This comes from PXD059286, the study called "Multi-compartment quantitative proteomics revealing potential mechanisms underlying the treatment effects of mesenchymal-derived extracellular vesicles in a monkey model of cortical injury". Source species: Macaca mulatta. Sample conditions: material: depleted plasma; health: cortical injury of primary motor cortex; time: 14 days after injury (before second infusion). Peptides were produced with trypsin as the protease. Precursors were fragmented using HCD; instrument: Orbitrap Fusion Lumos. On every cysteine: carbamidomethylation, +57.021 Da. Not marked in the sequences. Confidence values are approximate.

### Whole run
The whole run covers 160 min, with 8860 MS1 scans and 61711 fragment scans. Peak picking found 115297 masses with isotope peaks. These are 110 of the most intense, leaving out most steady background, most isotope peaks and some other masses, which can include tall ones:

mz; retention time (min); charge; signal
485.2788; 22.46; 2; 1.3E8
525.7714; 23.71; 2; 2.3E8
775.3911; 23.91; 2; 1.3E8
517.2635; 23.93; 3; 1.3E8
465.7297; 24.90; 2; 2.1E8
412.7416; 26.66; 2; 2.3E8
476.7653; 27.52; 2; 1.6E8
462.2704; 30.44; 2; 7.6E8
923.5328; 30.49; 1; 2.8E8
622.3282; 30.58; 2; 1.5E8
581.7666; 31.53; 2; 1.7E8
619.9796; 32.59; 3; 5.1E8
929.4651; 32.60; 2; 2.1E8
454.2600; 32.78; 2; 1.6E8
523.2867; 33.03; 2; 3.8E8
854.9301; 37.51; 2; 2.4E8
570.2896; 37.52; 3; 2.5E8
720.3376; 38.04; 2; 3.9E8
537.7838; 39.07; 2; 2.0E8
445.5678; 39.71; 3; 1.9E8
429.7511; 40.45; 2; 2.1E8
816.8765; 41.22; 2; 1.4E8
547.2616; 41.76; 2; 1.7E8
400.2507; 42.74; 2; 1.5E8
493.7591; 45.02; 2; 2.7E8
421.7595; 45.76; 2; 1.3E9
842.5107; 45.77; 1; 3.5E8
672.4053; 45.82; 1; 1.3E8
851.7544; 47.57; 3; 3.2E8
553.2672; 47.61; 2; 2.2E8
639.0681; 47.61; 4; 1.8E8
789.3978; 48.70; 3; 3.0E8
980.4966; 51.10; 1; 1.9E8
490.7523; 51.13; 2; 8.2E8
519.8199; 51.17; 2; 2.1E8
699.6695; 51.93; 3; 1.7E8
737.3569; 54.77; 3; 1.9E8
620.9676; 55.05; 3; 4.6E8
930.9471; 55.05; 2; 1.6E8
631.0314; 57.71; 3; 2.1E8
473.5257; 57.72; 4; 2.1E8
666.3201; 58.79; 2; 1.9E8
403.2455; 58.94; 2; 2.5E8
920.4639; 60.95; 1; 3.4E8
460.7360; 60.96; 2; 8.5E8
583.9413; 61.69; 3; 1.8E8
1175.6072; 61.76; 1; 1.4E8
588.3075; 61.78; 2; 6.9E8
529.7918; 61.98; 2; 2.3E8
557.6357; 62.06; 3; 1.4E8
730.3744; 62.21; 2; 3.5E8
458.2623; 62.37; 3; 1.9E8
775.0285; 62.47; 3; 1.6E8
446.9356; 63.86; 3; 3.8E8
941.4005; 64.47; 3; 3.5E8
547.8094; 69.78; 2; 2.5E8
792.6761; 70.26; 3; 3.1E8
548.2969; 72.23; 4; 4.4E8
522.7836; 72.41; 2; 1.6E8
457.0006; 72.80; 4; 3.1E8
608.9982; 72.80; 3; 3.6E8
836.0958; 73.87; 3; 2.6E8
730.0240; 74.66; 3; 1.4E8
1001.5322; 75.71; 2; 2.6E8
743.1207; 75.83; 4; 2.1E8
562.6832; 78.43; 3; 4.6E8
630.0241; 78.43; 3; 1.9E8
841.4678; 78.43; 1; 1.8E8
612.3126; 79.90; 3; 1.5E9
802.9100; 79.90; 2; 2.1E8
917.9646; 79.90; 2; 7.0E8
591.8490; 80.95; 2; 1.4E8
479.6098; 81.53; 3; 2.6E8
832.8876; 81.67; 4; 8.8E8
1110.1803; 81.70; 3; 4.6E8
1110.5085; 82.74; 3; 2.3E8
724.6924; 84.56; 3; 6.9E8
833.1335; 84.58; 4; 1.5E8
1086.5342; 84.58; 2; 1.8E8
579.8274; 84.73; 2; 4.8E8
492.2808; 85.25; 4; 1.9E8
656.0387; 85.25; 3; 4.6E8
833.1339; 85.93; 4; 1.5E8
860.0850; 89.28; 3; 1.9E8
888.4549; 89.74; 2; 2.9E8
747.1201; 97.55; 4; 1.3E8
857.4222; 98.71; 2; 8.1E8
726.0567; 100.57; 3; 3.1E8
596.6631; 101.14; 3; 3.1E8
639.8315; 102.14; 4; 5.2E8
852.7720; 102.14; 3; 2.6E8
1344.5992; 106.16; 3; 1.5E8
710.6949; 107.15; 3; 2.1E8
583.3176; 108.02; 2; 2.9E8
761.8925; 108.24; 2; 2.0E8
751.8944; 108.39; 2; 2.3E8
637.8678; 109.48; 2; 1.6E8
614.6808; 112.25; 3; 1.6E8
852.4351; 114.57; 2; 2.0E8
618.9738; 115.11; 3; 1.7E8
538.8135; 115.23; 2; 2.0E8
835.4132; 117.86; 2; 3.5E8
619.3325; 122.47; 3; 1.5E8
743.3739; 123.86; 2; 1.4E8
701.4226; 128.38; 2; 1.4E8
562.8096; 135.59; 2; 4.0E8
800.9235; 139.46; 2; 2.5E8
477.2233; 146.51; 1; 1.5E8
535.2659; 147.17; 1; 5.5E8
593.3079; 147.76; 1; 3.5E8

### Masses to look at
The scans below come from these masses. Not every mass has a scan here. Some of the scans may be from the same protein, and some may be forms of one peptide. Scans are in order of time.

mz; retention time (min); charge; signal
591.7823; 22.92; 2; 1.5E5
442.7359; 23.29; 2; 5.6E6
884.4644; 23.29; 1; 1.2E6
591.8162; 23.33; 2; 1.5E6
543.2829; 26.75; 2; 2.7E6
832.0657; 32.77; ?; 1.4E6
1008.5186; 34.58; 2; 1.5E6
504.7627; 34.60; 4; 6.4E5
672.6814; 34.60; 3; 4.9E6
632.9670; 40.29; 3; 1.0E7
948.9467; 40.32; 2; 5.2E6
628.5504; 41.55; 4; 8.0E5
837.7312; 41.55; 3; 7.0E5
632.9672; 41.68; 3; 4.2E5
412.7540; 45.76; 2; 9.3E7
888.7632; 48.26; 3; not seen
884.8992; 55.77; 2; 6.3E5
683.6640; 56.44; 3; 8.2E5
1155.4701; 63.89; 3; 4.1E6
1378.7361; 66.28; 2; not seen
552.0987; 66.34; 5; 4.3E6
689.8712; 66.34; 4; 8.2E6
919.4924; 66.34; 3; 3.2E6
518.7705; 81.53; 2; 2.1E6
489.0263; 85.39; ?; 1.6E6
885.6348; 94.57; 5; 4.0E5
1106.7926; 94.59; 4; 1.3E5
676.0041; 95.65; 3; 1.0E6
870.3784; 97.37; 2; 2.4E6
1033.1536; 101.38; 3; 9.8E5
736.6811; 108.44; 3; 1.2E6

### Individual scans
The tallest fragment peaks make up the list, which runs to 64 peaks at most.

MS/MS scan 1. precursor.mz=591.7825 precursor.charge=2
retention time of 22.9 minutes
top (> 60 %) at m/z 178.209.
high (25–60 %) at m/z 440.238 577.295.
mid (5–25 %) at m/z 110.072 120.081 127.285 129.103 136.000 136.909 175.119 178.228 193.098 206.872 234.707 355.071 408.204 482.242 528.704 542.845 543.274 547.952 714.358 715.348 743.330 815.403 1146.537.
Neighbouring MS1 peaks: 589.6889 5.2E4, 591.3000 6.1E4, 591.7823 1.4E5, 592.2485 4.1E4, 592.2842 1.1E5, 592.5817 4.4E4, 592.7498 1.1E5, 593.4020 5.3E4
Labelled peaks: 110.072 imm(H) | 120.081 imm(F) | 175.119 y1 | 193.098 a2 | 408.204 y6(2+) | 440.238 y3 | 577.295 y4 | 714.358 y5 | 743.330 b6 | 815.403 y6
Best hit: GYFTHHHQR (confident)

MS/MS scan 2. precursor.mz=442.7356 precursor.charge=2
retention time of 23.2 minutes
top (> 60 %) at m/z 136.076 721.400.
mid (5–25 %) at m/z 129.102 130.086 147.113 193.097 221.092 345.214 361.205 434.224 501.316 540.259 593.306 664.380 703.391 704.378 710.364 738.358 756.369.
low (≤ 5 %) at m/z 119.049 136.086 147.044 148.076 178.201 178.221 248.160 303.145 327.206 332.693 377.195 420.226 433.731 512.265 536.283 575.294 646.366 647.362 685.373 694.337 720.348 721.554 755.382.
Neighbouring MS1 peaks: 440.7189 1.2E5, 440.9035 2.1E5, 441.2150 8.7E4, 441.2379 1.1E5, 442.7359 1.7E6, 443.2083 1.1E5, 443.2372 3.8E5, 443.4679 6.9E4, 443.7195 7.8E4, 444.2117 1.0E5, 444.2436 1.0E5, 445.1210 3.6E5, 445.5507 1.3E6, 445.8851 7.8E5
Labelled peaks: 129.102 y1-H2O | 130.086 y1-NH3 | 136.076 imm(Y) | 147.113 y1 | 193.097 a2 | 221.092 b2 | 248.160 y2 | 327.206 y3-H2O | 332.693 y5(2+) | 345.214 y3 | 361.205 y6(2+) | 377.195 int. GYR | 433.731 prec-H2O(2+) | 434.224 prec-NH3(2+) | 501.316 y4 | 512.265 a4 | 540.259 b4 | 646.366 y5-H2O | 664.380 y5 | 703.391 y6-H2O | 704.378 y6-NH3 | 710.364 a6 | 720.348 b6-H2O | 721.400 y6 | 738.358 b6
Best hit: YGYRPTK (confident)

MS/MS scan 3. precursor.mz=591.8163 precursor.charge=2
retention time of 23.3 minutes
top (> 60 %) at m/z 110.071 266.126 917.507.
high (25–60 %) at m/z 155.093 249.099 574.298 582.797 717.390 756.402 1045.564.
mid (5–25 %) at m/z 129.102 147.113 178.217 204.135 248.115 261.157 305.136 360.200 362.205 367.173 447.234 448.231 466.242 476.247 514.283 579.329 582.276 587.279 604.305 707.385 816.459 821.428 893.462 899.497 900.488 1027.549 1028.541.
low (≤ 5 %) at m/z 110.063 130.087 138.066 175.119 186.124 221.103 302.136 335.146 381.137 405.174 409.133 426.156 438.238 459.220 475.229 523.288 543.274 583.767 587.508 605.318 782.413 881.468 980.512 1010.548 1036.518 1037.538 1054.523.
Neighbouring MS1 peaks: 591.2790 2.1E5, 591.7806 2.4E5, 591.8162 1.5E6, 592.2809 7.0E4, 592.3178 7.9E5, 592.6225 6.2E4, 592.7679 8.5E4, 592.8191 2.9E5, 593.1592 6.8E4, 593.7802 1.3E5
Labelled peaks: 110.071 imm(H) | 129.102 y1-H2O | 130.087 y1-NH3 | 147.113 y1 | 186.124 y2-H2O | 204.135 y2 | 248.115 b2-H2O | 249.099 b2-NH3 | 261.157 y3 | 266.126 b2 | 362.205 y4 | 367.173 b3 | 448.231 b4-H2O | 459.220 y5-NH3 | 466.242 b4 | 476.247 y5 | 514.283 y10-H2O(2+) | 523.288 y10(2+) | 579.329 b5 | 587.279 y6-NH3 | 604.305 y6 | 707.385 b6 | 717.390 y7 | 816.459 y8 | 821.428 b7 | 899.497 y9-H2O | 900.488 y9-NH3 | 917.507 y9 | 1027.549 y10-H2O | 1028.541 y10-NH3 | 1036.518 b10 | 1045.564 y10
Best hit: HQTVLQNTGGK (leaning)

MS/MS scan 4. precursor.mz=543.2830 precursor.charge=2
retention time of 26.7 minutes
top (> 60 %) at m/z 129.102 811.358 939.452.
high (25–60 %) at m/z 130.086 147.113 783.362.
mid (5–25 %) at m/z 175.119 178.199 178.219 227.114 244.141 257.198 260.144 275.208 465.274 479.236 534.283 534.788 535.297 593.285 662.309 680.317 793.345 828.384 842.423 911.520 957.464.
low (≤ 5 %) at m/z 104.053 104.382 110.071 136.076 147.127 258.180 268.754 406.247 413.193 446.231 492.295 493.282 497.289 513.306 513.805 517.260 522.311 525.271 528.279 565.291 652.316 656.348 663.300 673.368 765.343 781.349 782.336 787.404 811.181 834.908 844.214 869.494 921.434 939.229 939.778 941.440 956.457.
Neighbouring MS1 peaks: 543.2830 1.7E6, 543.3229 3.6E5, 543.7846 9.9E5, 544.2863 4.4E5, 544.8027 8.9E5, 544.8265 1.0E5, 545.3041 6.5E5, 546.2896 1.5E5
Labelled peaks: 104.053 imm(M) | 129.102 y1-H2O | 130.086 y1-NH3 | 136.076 imm(Y) | 147.113 y1 | 227.114 b2-NH3 | 244.141 b2 | 257.198 y2-H2O | 258.180 y2-NH3 | 260.144 int. MK | 275.208 y2 | 406.247 y3 | 413.193 b3-NH3 | 493.282 y4 | 534.283 prec-H2O(2+) | 534.788 prec-H2O(2+) M+1 | 565.291 a4 | 593.285 b4 | 656.348 y5 | 662.309 b5-H2O | 680.317 b5 | 783.362 a6 | 793.345 b6-H2O | 811.358 b6 | 842.423 y6 | 921.434 b7-H2O | 939.452 b7
Best hit: SRWYSMKK (confident)

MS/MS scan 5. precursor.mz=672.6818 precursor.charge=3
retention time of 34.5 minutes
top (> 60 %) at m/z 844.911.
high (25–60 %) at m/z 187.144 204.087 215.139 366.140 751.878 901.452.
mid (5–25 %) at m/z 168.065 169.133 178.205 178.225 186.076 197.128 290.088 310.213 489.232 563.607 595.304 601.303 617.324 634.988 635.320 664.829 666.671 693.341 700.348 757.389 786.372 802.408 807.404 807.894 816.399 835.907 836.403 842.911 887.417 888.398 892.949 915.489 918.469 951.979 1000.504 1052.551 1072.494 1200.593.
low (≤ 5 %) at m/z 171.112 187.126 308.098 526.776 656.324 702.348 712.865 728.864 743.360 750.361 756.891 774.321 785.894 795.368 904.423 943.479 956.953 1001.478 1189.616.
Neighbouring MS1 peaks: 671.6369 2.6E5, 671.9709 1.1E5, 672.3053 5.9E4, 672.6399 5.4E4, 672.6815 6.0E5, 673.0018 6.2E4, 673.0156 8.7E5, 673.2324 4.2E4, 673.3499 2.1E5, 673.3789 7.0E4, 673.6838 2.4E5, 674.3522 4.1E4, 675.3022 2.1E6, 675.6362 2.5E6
Labelled peaks: 171.112 int. IG | 187.144 a2 | 197.128 b2-H2O | 215.139 b2 | 310.213 b3-H2O | 489.232 y5 | 526.776 y11(2+) | 563.607 y17(3+) | 595.304 y12(2+) | 601.303 y18(3+) | 617.324 y6 | 634.988 y19(3+) | 635.320 y19(3+) M+1 | 656.324 b13-NH3(2+) | 666.671 prec-H2O(3+) | 743.360 y15-NH3(2+) | 751.878 y15(2+) | 802.408 y9 | 807.404 y16-H2O(2+) | 807.894 y16-NH3(2+) | 816.399 y16(2+) | 835.907 y17-H2O(2+) | 836.403 y17-NH3(2+) | 844.911 y17(2+) | 892.949 y18-NH3(2+) | 901.452 y18(2+) | 915.489 y10 | 951.979 y19(2+) | 1052.551 y11 | 1189.616 y12
Best hit: LTIGEGQQHHLGGAKQAGDV (confident)

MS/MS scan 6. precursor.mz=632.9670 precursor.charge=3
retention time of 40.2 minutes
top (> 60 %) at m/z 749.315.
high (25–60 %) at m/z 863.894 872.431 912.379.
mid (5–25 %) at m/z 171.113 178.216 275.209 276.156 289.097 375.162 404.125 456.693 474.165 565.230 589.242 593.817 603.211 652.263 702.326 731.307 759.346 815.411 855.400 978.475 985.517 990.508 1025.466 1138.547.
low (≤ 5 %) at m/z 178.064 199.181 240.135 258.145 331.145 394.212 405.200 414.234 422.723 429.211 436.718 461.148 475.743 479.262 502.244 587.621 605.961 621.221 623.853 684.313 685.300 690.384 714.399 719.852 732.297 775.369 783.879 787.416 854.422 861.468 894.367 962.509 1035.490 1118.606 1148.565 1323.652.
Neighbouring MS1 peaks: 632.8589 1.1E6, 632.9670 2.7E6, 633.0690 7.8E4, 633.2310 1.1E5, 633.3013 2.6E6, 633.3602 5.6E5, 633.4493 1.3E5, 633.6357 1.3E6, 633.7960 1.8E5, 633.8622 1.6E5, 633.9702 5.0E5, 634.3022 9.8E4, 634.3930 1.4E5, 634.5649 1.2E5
Labelled peaks: 171.113 b2 | 258.145 y2-H2O | 276.156 y2 | 289.097 int. CQ | 331.145 b3 | 375.162 y6(2+) | 404.125 int. CQD | 405.200 y3 | 414.234 int. DGKL | 429.211 int. QDGK | 436.718 b8(2+) | 456.693 y7(2+) | 461.148 int. CQDG | 474.165 int. PSCE | 565.230 y4 | 603.211 int. PSCEE | 652.263 y5 | 719.852 y12(2+) | 731.307 y6-H2O | 749.315 y6 | 759.346 b7 | 775.369 y13-NH3(2+) | 783.879 y13(2+) | 854.422 b8-H2O | 855.400 b8-NH3 | 863.894 y14(2+) | 872.431 b8 | 894.367 y7-H2O | 912.379 y7 | 985.517 b9 | 1025.466 y8 | 1138.547 y9
Best hit: AVCQDGKLIYPSCEEK (confident)
Probable co-eluting peptide: MRDVVLFEKK, charge 2, m/z 632.86; its peaks: 275.209 y2 | 502.244 b4 | 714.399 b6 | 861.468 b7 | 990.508 b8 | 1118.606 b9

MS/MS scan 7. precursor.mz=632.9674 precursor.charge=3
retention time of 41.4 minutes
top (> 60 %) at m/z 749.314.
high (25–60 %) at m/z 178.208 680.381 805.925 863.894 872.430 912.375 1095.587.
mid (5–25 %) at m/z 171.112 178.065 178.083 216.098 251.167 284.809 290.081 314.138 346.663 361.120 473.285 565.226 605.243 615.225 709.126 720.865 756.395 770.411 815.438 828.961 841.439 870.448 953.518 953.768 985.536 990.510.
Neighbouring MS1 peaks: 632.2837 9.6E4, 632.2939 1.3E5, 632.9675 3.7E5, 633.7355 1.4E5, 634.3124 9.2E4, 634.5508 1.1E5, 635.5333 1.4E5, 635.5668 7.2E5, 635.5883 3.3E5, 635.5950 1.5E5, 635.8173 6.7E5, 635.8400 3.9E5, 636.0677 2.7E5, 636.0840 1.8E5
The same precursor as scan 6. Shared peaks include that scan's b2, b8, y4, y6, y7 and y14(2+).
Labelled peaks: 171.112 b2 | 565.226 y4 | 749.314 y6 | 863.894 y14(2+) | 872.430 b8 | 912.375 y7
Best hit: AVCQDGKLIYPSCEEK (fairly confident)

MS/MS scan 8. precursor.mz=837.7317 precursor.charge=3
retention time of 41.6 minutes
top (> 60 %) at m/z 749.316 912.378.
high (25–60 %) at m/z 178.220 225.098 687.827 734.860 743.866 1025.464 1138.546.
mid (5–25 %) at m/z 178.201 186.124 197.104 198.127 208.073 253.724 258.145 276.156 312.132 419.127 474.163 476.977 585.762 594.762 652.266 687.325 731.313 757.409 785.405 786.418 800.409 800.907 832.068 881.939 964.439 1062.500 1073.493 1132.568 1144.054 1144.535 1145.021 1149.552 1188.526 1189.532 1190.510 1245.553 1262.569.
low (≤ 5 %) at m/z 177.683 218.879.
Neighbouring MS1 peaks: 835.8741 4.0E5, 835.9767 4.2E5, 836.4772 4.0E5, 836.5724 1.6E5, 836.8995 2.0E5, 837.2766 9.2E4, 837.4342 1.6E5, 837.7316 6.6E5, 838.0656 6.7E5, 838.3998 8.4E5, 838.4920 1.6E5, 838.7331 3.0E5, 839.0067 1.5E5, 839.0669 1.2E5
Against scan 7, this peptide measures about 614.29 Da heavier. Shared peaks include that scan's y6 and y7. Moved by the same mass: that scan's b2 to 785.405 (b7 here).
Labelled peaks: 186.124 int. GK | 197.104 a2 | 225.098 b2 | 258.145 y2-H2O | 276.156 y2 | 312.132 b3 | 419.127 int. CEE | 474.163 int. PSCE | 585.762 b10-H2O(2+) | 594.762 b10(2+) | 652.266 y5 | 687.325 b12(2+) | 687.827 b12(2+) M+1 | 731.313 y6-H2O | 734.860 b13-H2O(2+) | 743.866 b13(2+) | 749.316 y6 | 757.409 a7 | 785.405 b7 | 800.409 b14(2+) | 800.907 b14(2+) M+1 | 881.939 b15(2+) | 912.378 y7 | 1025.464 y8 | 1073.493 b9 | 1138.546 y9 | 1144.054 y19(2+) | 1188.526 b10 | 1189.532 b10 M+1 | 1245.553 b11
Best hit: SHSFRAVCQDGKLIYPSCEEK (confident)

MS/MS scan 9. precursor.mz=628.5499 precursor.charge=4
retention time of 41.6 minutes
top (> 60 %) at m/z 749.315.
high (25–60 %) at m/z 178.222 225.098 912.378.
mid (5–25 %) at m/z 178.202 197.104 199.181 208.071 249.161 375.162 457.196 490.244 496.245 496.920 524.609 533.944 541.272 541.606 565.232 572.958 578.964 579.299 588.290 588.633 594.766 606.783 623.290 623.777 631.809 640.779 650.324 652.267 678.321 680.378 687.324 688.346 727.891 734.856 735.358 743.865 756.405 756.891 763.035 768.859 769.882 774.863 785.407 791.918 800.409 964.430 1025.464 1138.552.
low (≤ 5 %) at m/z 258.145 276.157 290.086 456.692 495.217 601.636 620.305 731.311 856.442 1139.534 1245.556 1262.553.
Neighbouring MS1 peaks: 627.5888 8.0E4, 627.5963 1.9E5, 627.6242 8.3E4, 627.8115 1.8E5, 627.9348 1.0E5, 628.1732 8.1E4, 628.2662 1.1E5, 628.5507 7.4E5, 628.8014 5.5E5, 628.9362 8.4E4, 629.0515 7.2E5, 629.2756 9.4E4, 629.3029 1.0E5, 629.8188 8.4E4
Same neutral mass as scan 8, at another charge and at about the same time. The peaks in common include scan 8's b13(2+), b14(2+), y2, y5, y6, y7, y8 and y9.
Labelled peaks: 197.104 a2 | 225.098 b2 | 258.145 y2-H2O | 276.157 y2 | 375.162 y6(2+) | 456.692 y7(2+) | 496.245 b13(3+) | 533.944 b14(3+) | 565.232 y4 | 588.290 b15(3+) | 594.766 b10(2+) | 652.267 y5 | 678.321 b12-H2O(2+) | 687.324 b12(2+) | 731.311 y6-H2O | 734.856 b13-H2O(2+) | 735.358 b13-NH3(2+) | 743.865 b13(2+) | 749.315 y6 | 763.035 y19(3+) | 785.407 b7 | 800.409 b14(2+) | 912.378 y7 | 1025.464 y8 | 1138.552 y9 | 1245.556 b11
Best hit: SHSFRAVCQDGKLIYPSCEEK (confident)

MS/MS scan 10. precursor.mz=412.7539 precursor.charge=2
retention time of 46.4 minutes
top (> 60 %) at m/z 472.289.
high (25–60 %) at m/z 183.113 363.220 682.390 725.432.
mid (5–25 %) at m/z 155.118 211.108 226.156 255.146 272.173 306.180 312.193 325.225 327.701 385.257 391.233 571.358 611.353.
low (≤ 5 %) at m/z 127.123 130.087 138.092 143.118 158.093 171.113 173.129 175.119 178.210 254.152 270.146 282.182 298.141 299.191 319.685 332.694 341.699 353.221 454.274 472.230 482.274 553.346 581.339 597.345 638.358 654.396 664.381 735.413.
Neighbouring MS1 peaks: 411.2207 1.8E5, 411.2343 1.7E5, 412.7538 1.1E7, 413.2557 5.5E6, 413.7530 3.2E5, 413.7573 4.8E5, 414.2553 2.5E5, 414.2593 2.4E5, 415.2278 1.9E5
Labelled peaks: none made
Best hit: no confident match

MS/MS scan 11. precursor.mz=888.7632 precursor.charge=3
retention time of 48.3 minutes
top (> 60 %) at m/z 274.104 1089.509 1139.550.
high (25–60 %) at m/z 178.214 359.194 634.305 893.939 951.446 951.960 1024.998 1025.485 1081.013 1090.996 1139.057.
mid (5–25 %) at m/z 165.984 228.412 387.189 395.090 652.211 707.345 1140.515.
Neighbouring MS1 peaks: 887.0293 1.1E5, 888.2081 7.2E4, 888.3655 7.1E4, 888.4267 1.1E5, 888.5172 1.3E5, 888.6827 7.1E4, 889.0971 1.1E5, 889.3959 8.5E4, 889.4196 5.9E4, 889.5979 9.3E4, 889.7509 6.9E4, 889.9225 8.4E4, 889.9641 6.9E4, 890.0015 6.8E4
Labelled peaks: 274.104 b3 | 359.194 a4 | 387.189 b4 | 893.939 y14(2+) | 951.446 y15(2+) | 1024.998 y16(2+) | 1081.013 y17-NH3(2+) | 1089.509 y17(2+) | 1139.057 y18(2+) | 1139.550 y18(2+) M+1
Best hit: TGDIVEFDCKYGYRPTKSHSFR selected as M+1 (fairly confident)

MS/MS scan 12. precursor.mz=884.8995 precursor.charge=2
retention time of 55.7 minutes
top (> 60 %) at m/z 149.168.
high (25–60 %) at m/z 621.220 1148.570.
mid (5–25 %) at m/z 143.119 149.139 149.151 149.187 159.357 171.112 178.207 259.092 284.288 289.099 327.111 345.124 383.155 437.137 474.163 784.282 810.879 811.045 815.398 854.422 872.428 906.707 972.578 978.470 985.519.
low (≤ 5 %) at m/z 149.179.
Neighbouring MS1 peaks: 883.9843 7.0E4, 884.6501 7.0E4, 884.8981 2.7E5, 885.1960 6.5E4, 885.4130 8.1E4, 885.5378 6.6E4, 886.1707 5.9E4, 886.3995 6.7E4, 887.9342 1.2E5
Compared with scan 6, the neutral mass is about 128.09 Da lighter. The peaks in common include scan 6's b2, b8 and b9. Shifted by that mass: that scan's y4 to 437.137 (y3 here), y6 to 621.220 (y5 here), y7 to 784.282 (y6 here).
Labelled peaks: 143.119 a2 | 171.112 b2 | 259.092 y2-H2O | 327.111 int. PSC-H2O | 345.124 int. PSC | 437.137 y3 | 474.163 int. PSCE | 621.220 y5 | 784.282 y6 | 854.422 b8-H2O | 872.428 b8 | 985.519 b9 | 1148.570 b10
Best hit: AVCQDGKLIYPSCEE (fairly confident)

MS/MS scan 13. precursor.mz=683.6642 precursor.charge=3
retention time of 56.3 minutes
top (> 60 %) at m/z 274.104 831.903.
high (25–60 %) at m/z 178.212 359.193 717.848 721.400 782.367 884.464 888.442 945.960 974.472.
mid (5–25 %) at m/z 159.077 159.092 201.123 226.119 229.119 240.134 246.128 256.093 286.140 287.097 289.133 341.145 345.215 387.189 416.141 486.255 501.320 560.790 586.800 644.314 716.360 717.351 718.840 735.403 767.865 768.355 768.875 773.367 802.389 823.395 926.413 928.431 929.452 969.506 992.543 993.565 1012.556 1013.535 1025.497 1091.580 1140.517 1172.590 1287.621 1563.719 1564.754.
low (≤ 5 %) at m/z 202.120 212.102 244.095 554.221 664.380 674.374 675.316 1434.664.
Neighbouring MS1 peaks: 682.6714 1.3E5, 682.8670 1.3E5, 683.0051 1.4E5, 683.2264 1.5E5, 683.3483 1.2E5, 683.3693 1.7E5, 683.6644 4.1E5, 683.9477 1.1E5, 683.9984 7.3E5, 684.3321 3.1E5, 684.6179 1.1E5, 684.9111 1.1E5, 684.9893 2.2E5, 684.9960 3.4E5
Relative to scan 2, this peptide measures about 1164.51 Da heavier. Recurring here: that scan's y3, y4, y5 and y6.
Labelled peaks: 159.077 b2 | 201.123 int. DI-CO | 229.119 int. DI | 256.093 b3-H2O | 274.104 b3 | 286.140 int. GDI | 289.133 int. CK | 345.215 y3 | 359.193 a4 | 387.189 b4 | 486.255 b5 | 501.320 y4 | 586.800 y9(2+) | 644.314 y10(2+) | 664.380 y5 | 717.848 y11(2+) | 721.400 y6 | 773.367 y12-H2O(2+) | 782.367 y12(2+) | 823.395 y13-NH3(2+) | 831.903 y13(2+) | 884.464 y7 | 888.442 y14(2+) | 945.960 y15(2+) | 974.472 y16(2+) | 1012.556 y8 | 1172.590 y9 | 1287.621 y10 | 1563.719 y12
Best hit: TGDIVEFDCKYGYRPTK (confident)

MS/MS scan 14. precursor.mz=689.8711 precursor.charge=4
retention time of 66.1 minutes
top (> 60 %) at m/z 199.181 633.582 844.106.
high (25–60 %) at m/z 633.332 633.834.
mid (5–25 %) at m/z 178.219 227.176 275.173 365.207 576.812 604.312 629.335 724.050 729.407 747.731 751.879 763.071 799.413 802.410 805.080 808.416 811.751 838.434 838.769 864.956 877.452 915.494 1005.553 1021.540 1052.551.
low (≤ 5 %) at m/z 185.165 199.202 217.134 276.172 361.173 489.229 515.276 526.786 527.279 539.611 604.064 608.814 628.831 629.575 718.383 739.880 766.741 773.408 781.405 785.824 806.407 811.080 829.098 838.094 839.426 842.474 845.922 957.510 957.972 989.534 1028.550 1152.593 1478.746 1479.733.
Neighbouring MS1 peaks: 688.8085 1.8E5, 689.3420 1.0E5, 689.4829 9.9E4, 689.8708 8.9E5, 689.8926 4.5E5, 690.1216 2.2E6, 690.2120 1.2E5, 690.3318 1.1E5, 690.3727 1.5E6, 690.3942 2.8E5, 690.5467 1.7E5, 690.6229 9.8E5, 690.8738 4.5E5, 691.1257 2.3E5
Against scan 5, this peptide measures about 740.43 Da heavier. Recurring here: that scan's y5, y9, y10, y11 and y15(2+).
Labelled peaks: 199.181 a2 | 227.176 b2 | 361.173 y4 | 489.229 y5 | 515.276 int. PFNR | 633.332 y24(4+) | 633.582 y24(4+) M+1 | 633.834 y24(4+) M+2 | 729.407 int. PFNRLT | 751.879 y15(2+) | 802.410 y9 | 811.751 y23(3+) | 844.106 y24(3+) | 915.494 y10 | 1052.551 y11
Best hit: IIPFNRLTIGEGQQHHLGGAKQAGDV (fairly confident)

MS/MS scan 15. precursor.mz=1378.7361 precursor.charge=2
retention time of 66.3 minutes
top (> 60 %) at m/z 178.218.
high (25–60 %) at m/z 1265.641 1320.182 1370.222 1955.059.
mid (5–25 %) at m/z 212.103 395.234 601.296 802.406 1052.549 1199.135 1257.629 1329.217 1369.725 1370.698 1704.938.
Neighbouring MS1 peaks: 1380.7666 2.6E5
Labelled peaks: 802.406 y9 | 1052.549 y11 | 1265.641 y24(2+) | 1320.182 b25(2+) | 1369.725 prec-H2O(2+) | 1370.222 prec-NH3(2+) | 1704.938 b15 | 1955.059 b17
Best hit: IIPFNRLTIGEGQQHHLGGAKQAGDV (tentative)

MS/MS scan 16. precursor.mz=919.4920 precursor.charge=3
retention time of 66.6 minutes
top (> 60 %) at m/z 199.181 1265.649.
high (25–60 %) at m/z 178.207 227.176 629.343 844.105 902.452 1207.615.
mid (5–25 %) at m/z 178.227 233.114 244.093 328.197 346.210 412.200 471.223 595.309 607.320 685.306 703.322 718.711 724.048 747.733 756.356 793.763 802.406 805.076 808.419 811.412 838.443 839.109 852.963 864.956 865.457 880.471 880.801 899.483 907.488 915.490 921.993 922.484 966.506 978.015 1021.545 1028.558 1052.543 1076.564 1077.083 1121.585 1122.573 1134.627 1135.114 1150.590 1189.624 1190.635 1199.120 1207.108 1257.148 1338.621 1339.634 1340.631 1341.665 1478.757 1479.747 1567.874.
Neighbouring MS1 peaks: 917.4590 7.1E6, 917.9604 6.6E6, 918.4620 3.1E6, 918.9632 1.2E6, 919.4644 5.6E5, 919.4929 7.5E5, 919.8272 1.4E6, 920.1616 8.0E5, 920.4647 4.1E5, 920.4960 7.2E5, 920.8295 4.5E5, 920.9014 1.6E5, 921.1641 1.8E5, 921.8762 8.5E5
Same neutral mass as scan 14, in a different charge state and at about the same time. Recurring here: that scan's b2, y9, y10, y11 and y24(3+).
Labelled peaks: 199.181 a2 | 227.176 b2 | 233.114 y2 | 244.093 int. GEG | 328.197 int. AKQ | 471.223 y5-H2O | 595.309 y12(2+) | 802.406 y9 | 844.105 y24(3+) | 852.963 b15(2+) | 915.490 y10 | 1052.543 y11 | 1134.627 b21(2+) | 1257.148 y24-NH3(2+) | 1265.649 y24(2+) | 1567.874 b14
Best hit: IIPFNRLTIGEGQQHHLGGAKQAGDV (fairly confident)

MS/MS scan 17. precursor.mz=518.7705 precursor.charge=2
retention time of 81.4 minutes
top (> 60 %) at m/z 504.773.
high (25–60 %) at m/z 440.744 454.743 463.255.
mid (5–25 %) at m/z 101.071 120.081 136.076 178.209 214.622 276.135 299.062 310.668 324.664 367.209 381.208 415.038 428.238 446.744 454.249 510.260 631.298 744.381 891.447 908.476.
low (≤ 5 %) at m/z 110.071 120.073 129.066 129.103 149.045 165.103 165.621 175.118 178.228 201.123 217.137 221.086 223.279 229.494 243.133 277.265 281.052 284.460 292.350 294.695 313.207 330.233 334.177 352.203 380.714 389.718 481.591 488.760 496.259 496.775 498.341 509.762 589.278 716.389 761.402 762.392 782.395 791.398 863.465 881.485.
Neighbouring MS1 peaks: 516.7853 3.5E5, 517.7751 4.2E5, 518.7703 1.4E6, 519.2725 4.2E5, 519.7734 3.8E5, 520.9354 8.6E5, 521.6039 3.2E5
Labelled peaks: none made
Best hit: no reliable match

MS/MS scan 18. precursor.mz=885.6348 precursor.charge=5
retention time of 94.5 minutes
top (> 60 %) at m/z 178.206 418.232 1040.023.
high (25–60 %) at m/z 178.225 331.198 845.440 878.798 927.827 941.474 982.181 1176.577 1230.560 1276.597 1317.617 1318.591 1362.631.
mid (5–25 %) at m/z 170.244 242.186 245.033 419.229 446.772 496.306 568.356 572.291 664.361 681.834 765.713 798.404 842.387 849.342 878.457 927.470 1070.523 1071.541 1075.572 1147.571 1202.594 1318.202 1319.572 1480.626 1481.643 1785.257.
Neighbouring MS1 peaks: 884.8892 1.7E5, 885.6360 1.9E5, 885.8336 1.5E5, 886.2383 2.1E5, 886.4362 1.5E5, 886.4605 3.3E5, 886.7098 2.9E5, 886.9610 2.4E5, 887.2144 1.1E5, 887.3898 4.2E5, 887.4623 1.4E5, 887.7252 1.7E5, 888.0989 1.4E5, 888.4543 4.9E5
Labelled peaks: 242.186 b2 | 331.198 y3 | 418.232 y4 | 664.361 y6 | 845.440 b22(3+) | 878.457 b23(3+) | 878.798 b23(3+) M+1 | 927.470 b24(3+) | 941.474 y8 | 1070.523 y9 | 1075.572 b18(2+) | 1230.560 y10 | 1480.626 y12
Best hit: IKHGILYDEEKHKPFSQVPTGEVFYYSCEYNFVSPSK selected as M+1 (fairly confident)

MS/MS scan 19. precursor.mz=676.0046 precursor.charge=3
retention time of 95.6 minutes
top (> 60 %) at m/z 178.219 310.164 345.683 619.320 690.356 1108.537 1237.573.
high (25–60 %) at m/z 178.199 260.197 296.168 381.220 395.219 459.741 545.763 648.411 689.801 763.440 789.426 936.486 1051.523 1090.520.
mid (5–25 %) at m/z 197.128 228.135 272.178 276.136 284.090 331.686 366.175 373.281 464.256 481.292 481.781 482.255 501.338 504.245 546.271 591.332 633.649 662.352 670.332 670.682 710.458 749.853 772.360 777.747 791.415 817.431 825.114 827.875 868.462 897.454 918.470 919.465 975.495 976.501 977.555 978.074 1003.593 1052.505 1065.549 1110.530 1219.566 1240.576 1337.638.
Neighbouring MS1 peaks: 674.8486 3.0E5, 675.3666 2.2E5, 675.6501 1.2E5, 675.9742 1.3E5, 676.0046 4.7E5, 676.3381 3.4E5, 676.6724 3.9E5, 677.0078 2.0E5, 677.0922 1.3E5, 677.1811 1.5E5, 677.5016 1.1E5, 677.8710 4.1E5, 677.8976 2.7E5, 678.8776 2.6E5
Labelled peaks: 345.683 y5(2+) | 395.219 y6(2+) | 459.741 y7(2+) | 545.763 b11-H2O(2+) | 546.271 b11-NH3(2+) | 670.332 prec-NH3(3+) | 690.356 y5 | 789.426 y6 | 918.470 y7 | 919.465 y7 M+1 | 1090.520 b11-H2O | 1108.537 b11 | 1219.566 b12-H2O | 1237.573 b12
Best hit: DAPVATNDPAREVREETR (tentative)

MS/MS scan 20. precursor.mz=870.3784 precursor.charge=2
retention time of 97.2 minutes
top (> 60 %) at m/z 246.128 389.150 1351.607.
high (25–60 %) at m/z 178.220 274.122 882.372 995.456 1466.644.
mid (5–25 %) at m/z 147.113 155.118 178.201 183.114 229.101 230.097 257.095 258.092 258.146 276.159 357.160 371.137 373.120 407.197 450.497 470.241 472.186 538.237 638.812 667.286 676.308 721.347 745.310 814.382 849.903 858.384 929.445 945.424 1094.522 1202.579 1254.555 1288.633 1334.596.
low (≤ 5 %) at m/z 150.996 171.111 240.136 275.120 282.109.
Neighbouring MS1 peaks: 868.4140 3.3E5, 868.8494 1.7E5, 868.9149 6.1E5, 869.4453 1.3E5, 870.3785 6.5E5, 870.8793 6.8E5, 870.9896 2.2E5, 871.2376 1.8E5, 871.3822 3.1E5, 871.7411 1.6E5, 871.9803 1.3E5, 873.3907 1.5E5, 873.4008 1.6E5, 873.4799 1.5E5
Labelled peaks: 147.113 y1 | 230.097 int. PC-CO | 246.128 a2 | 258.092 int. PC | 258.146 y2-H2O | 274.122 b2 | 276.159 y2 | 357.160 int. PCV | 371.137 b3-H2O | 373.120 int. DPC | 389.150 b3 | 407.197 y3 | 470.241 int. PCVI | 472.186 int. DPCV | 538.237 y4 | 667.286 y5 | 676.308 y11(2+) | 745.310 b6 | 858.384 b7 | 882.372 y7 | 945.424 b8 | 995.456 y8 | 1094.522 y9 | 1254.555 y10 | 1351.607 y11 | 1466.644 y12
Best hit: CLDPCVISQEMMEK (confident)

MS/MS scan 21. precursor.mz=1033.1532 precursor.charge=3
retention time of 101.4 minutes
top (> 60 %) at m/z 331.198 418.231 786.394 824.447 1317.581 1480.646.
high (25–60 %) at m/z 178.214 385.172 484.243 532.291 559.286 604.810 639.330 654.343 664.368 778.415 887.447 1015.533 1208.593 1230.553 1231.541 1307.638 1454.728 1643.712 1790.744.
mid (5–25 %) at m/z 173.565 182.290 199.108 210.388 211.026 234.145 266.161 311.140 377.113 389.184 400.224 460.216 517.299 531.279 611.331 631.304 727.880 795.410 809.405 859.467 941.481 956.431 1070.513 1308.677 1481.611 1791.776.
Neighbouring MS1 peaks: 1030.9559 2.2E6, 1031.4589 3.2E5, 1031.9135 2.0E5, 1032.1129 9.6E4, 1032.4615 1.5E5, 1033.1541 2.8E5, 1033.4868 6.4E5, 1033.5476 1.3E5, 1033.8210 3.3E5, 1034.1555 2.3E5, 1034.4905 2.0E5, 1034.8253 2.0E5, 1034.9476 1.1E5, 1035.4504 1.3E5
Labelled peaks: 199.108 int. PT | 234.145 y2 | 266.161 b2 | 311.140 int. FY | 331.198 y3 | 377.113 int. SCE | 385.172 int. PTGE | 400.224 y4-H2O | 418.231 y4 | 484.243 int. PTGEV | 517.299 y5 | 531.279 b10-H2O(2+) | 559.286 int. PFSQV | 604.810 b11(2+) | 654.343 b12(2+) | 664.368 y6 | 727.880 b13(2+) | 778.415 y7 | 809.405 b14(2+) | 824.447 b7 | 941.481 y8 | 1070.513 y9 | 1208.593 b11 | 1230.553 y10 | 1317.581 y11 | 1454.728 b13 | 1480.646 y12 | 1643.712 y13 | 1790.744 y14
Best hit: HKPFSQVPTGEVFYYSCEYNFVSPSK (confident)

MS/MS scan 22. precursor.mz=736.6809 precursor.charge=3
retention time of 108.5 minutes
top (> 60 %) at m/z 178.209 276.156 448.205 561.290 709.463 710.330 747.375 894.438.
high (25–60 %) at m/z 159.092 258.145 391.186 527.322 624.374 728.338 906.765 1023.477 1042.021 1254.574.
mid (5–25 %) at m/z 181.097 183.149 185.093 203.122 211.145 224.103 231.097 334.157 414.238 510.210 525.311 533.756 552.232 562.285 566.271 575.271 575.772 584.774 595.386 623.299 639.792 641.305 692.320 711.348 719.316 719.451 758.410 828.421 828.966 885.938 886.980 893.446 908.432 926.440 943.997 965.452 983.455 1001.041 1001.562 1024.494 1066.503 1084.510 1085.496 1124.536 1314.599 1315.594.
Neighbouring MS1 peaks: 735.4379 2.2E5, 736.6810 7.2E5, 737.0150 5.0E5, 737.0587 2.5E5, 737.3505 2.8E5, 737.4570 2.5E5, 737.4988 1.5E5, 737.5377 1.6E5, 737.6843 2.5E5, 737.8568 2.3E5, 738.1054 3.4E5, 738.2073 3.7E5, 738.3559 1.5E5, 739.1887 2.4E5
Labelled peaks: 159.092 imm(W) | 185.093 int. SP | 231.097 int. TE | 258.145 y2-H2O | 276.156 y2 | 334.157 int. FW | 391.186 y3 | 448.205 y4 | 510.210 b5-H2O | 533.756 b11-H2O(2+) | 561.290 y5 | 623.299 b6-H2O | 641.305 b6 | 692.320 y12(2+) | 710.330 b7-H2O | 728.338 b7 | 747.375 y6 | 894.438 y7 | 908.432 b9-H2O | 926.440 b9 | 965.452 b10-H2O | 983.455 b10 | 1023.477 y8 | 1066.503 b11-H2O | 1084.510 b11 | 1124.536 y9 | 1314.599 b13 | 1315.594 b13 M+1
Best hit: EGFGHLSPTGTTEFWLGN[+0.9840]EK (confident)

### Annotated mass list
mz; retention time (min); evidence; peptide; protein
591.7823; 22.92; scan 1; GYFTHHHQR; ADAMDEC1
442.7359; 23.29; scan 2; YGYRPTK; Sushi domain-containing protein (G7MF05)
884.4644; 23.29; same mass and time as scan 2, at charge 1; YGYRPTK; Sushi domain-containing protein (G7MF05)
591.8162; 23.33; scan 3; HQTVLQNTGGK (uncertain); -
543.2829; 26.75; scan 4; SRWYSMKK; FGG
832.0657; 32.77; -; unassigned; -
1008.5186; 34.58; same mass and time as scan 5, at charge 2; LTIGEGQQHHLGGAKQAGDV; FGG
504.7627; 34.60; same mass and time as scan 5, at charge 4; LTIGEGQQHHLGGAKQAGDV; FGG
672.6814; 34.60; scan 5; LTIGEGQQHHLGGAKQAGDV; FGG
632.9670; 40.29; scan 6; AVCQDGKLIYPSCEEK; Sushi domain-containing protein (G7MF05)
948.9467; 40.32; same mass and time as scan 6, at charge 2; AVCQDGKLIYPSCEEK; Sushi domain-containing protein (G7MF05)
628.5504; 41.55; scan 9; SHSFRAVCQDGKLIYPSCEEK; Sushi domain-containing protein (G7MF05)
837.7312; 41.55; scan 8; SHSFRAVCQDGKLIYPSCEEK; Sushi domain-containing protein (G7MF05)
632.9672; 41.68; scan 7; AVCQDGKLIYPSCEEK; Sushi domain-containing protein (G7MF05)
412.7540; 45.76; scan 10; unassigned; -
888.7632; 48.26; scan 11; TGDIVEFDCKYGYRPTKSHSFR selected as M+1; Sushi domain-containing protein (G7MF05)
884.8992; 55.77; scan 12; AVCQDGKLIYPSCEE; Sushi domain-containing protein (G7MF05)
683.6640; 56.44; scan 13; TGDIVEFDCKYGYRPTK; Sushi domain-containing protein (G7MF05)
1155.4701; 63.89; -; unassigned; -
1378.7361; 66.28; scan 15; IIPFNRLTIGEGQQHHLGGAKQAGDV (uncertain); FGG, if the peptide is right
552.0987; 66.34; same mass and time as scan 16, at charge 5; IIPFNRLTIGEGQQHHLGGAKQAGDV; FGG
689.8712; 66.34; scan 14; IIPFNRLTIGEGQQHHLGGAKQAGDV; FGG
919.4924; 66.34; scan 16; IIPFNRLTIGEGQQHHLGGAKQAGDV; FGG
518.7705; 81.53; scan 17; unassigned; -
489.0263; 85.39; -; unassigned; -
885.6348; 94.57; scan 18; IKHGILYDEEKHKPFSQVPTGEVFYYSCEYNFVSPSK selected as M+1; Sushi domain-containing protein (G7MF05)
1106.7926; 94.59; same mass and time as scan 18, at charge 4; IKHGILYDEEKHKPFSQVPTGEVFYYSCEYNFVSPSK selected as M+1; Sushi domain-containing protein (G7MF05)
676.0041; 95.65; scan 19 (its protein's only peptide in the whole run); DAPVATNDPAREVREETR (uncertain); SIGLEC6, if the peptide is right (rests on one peptide)
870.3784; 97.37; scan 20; CLDPCVISQEMMEK; Sushi domain-containing protein (G7MF05)
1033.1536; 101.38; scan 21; HKPFSQVPTGEVFYYSCEYNFVSPSK; Sushi domain-containing protein (G7MF05)
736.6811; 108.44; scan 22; EGFGHLSPTGTTEFWLGN[+0.9840]EK; FGG

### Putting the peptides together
- Scans 2, 6, 7, 8, 9, 11, 12, 13, 18, 20 and 21: 9 peptides of Sushi domain-containing protein (EGK_01828, G7MF05). These scans cover residues 28-64, 203-216 and 233-270 of its 270 residues.
- Scans 4, 5, 14, 16 and 22: 4 peptides of Fibrinogen gamma chain (FGG, F6UZ20). These scans cover residues 239-258, 400-407 and 412-437 of its 437 residues. Scan 15 may belong here too.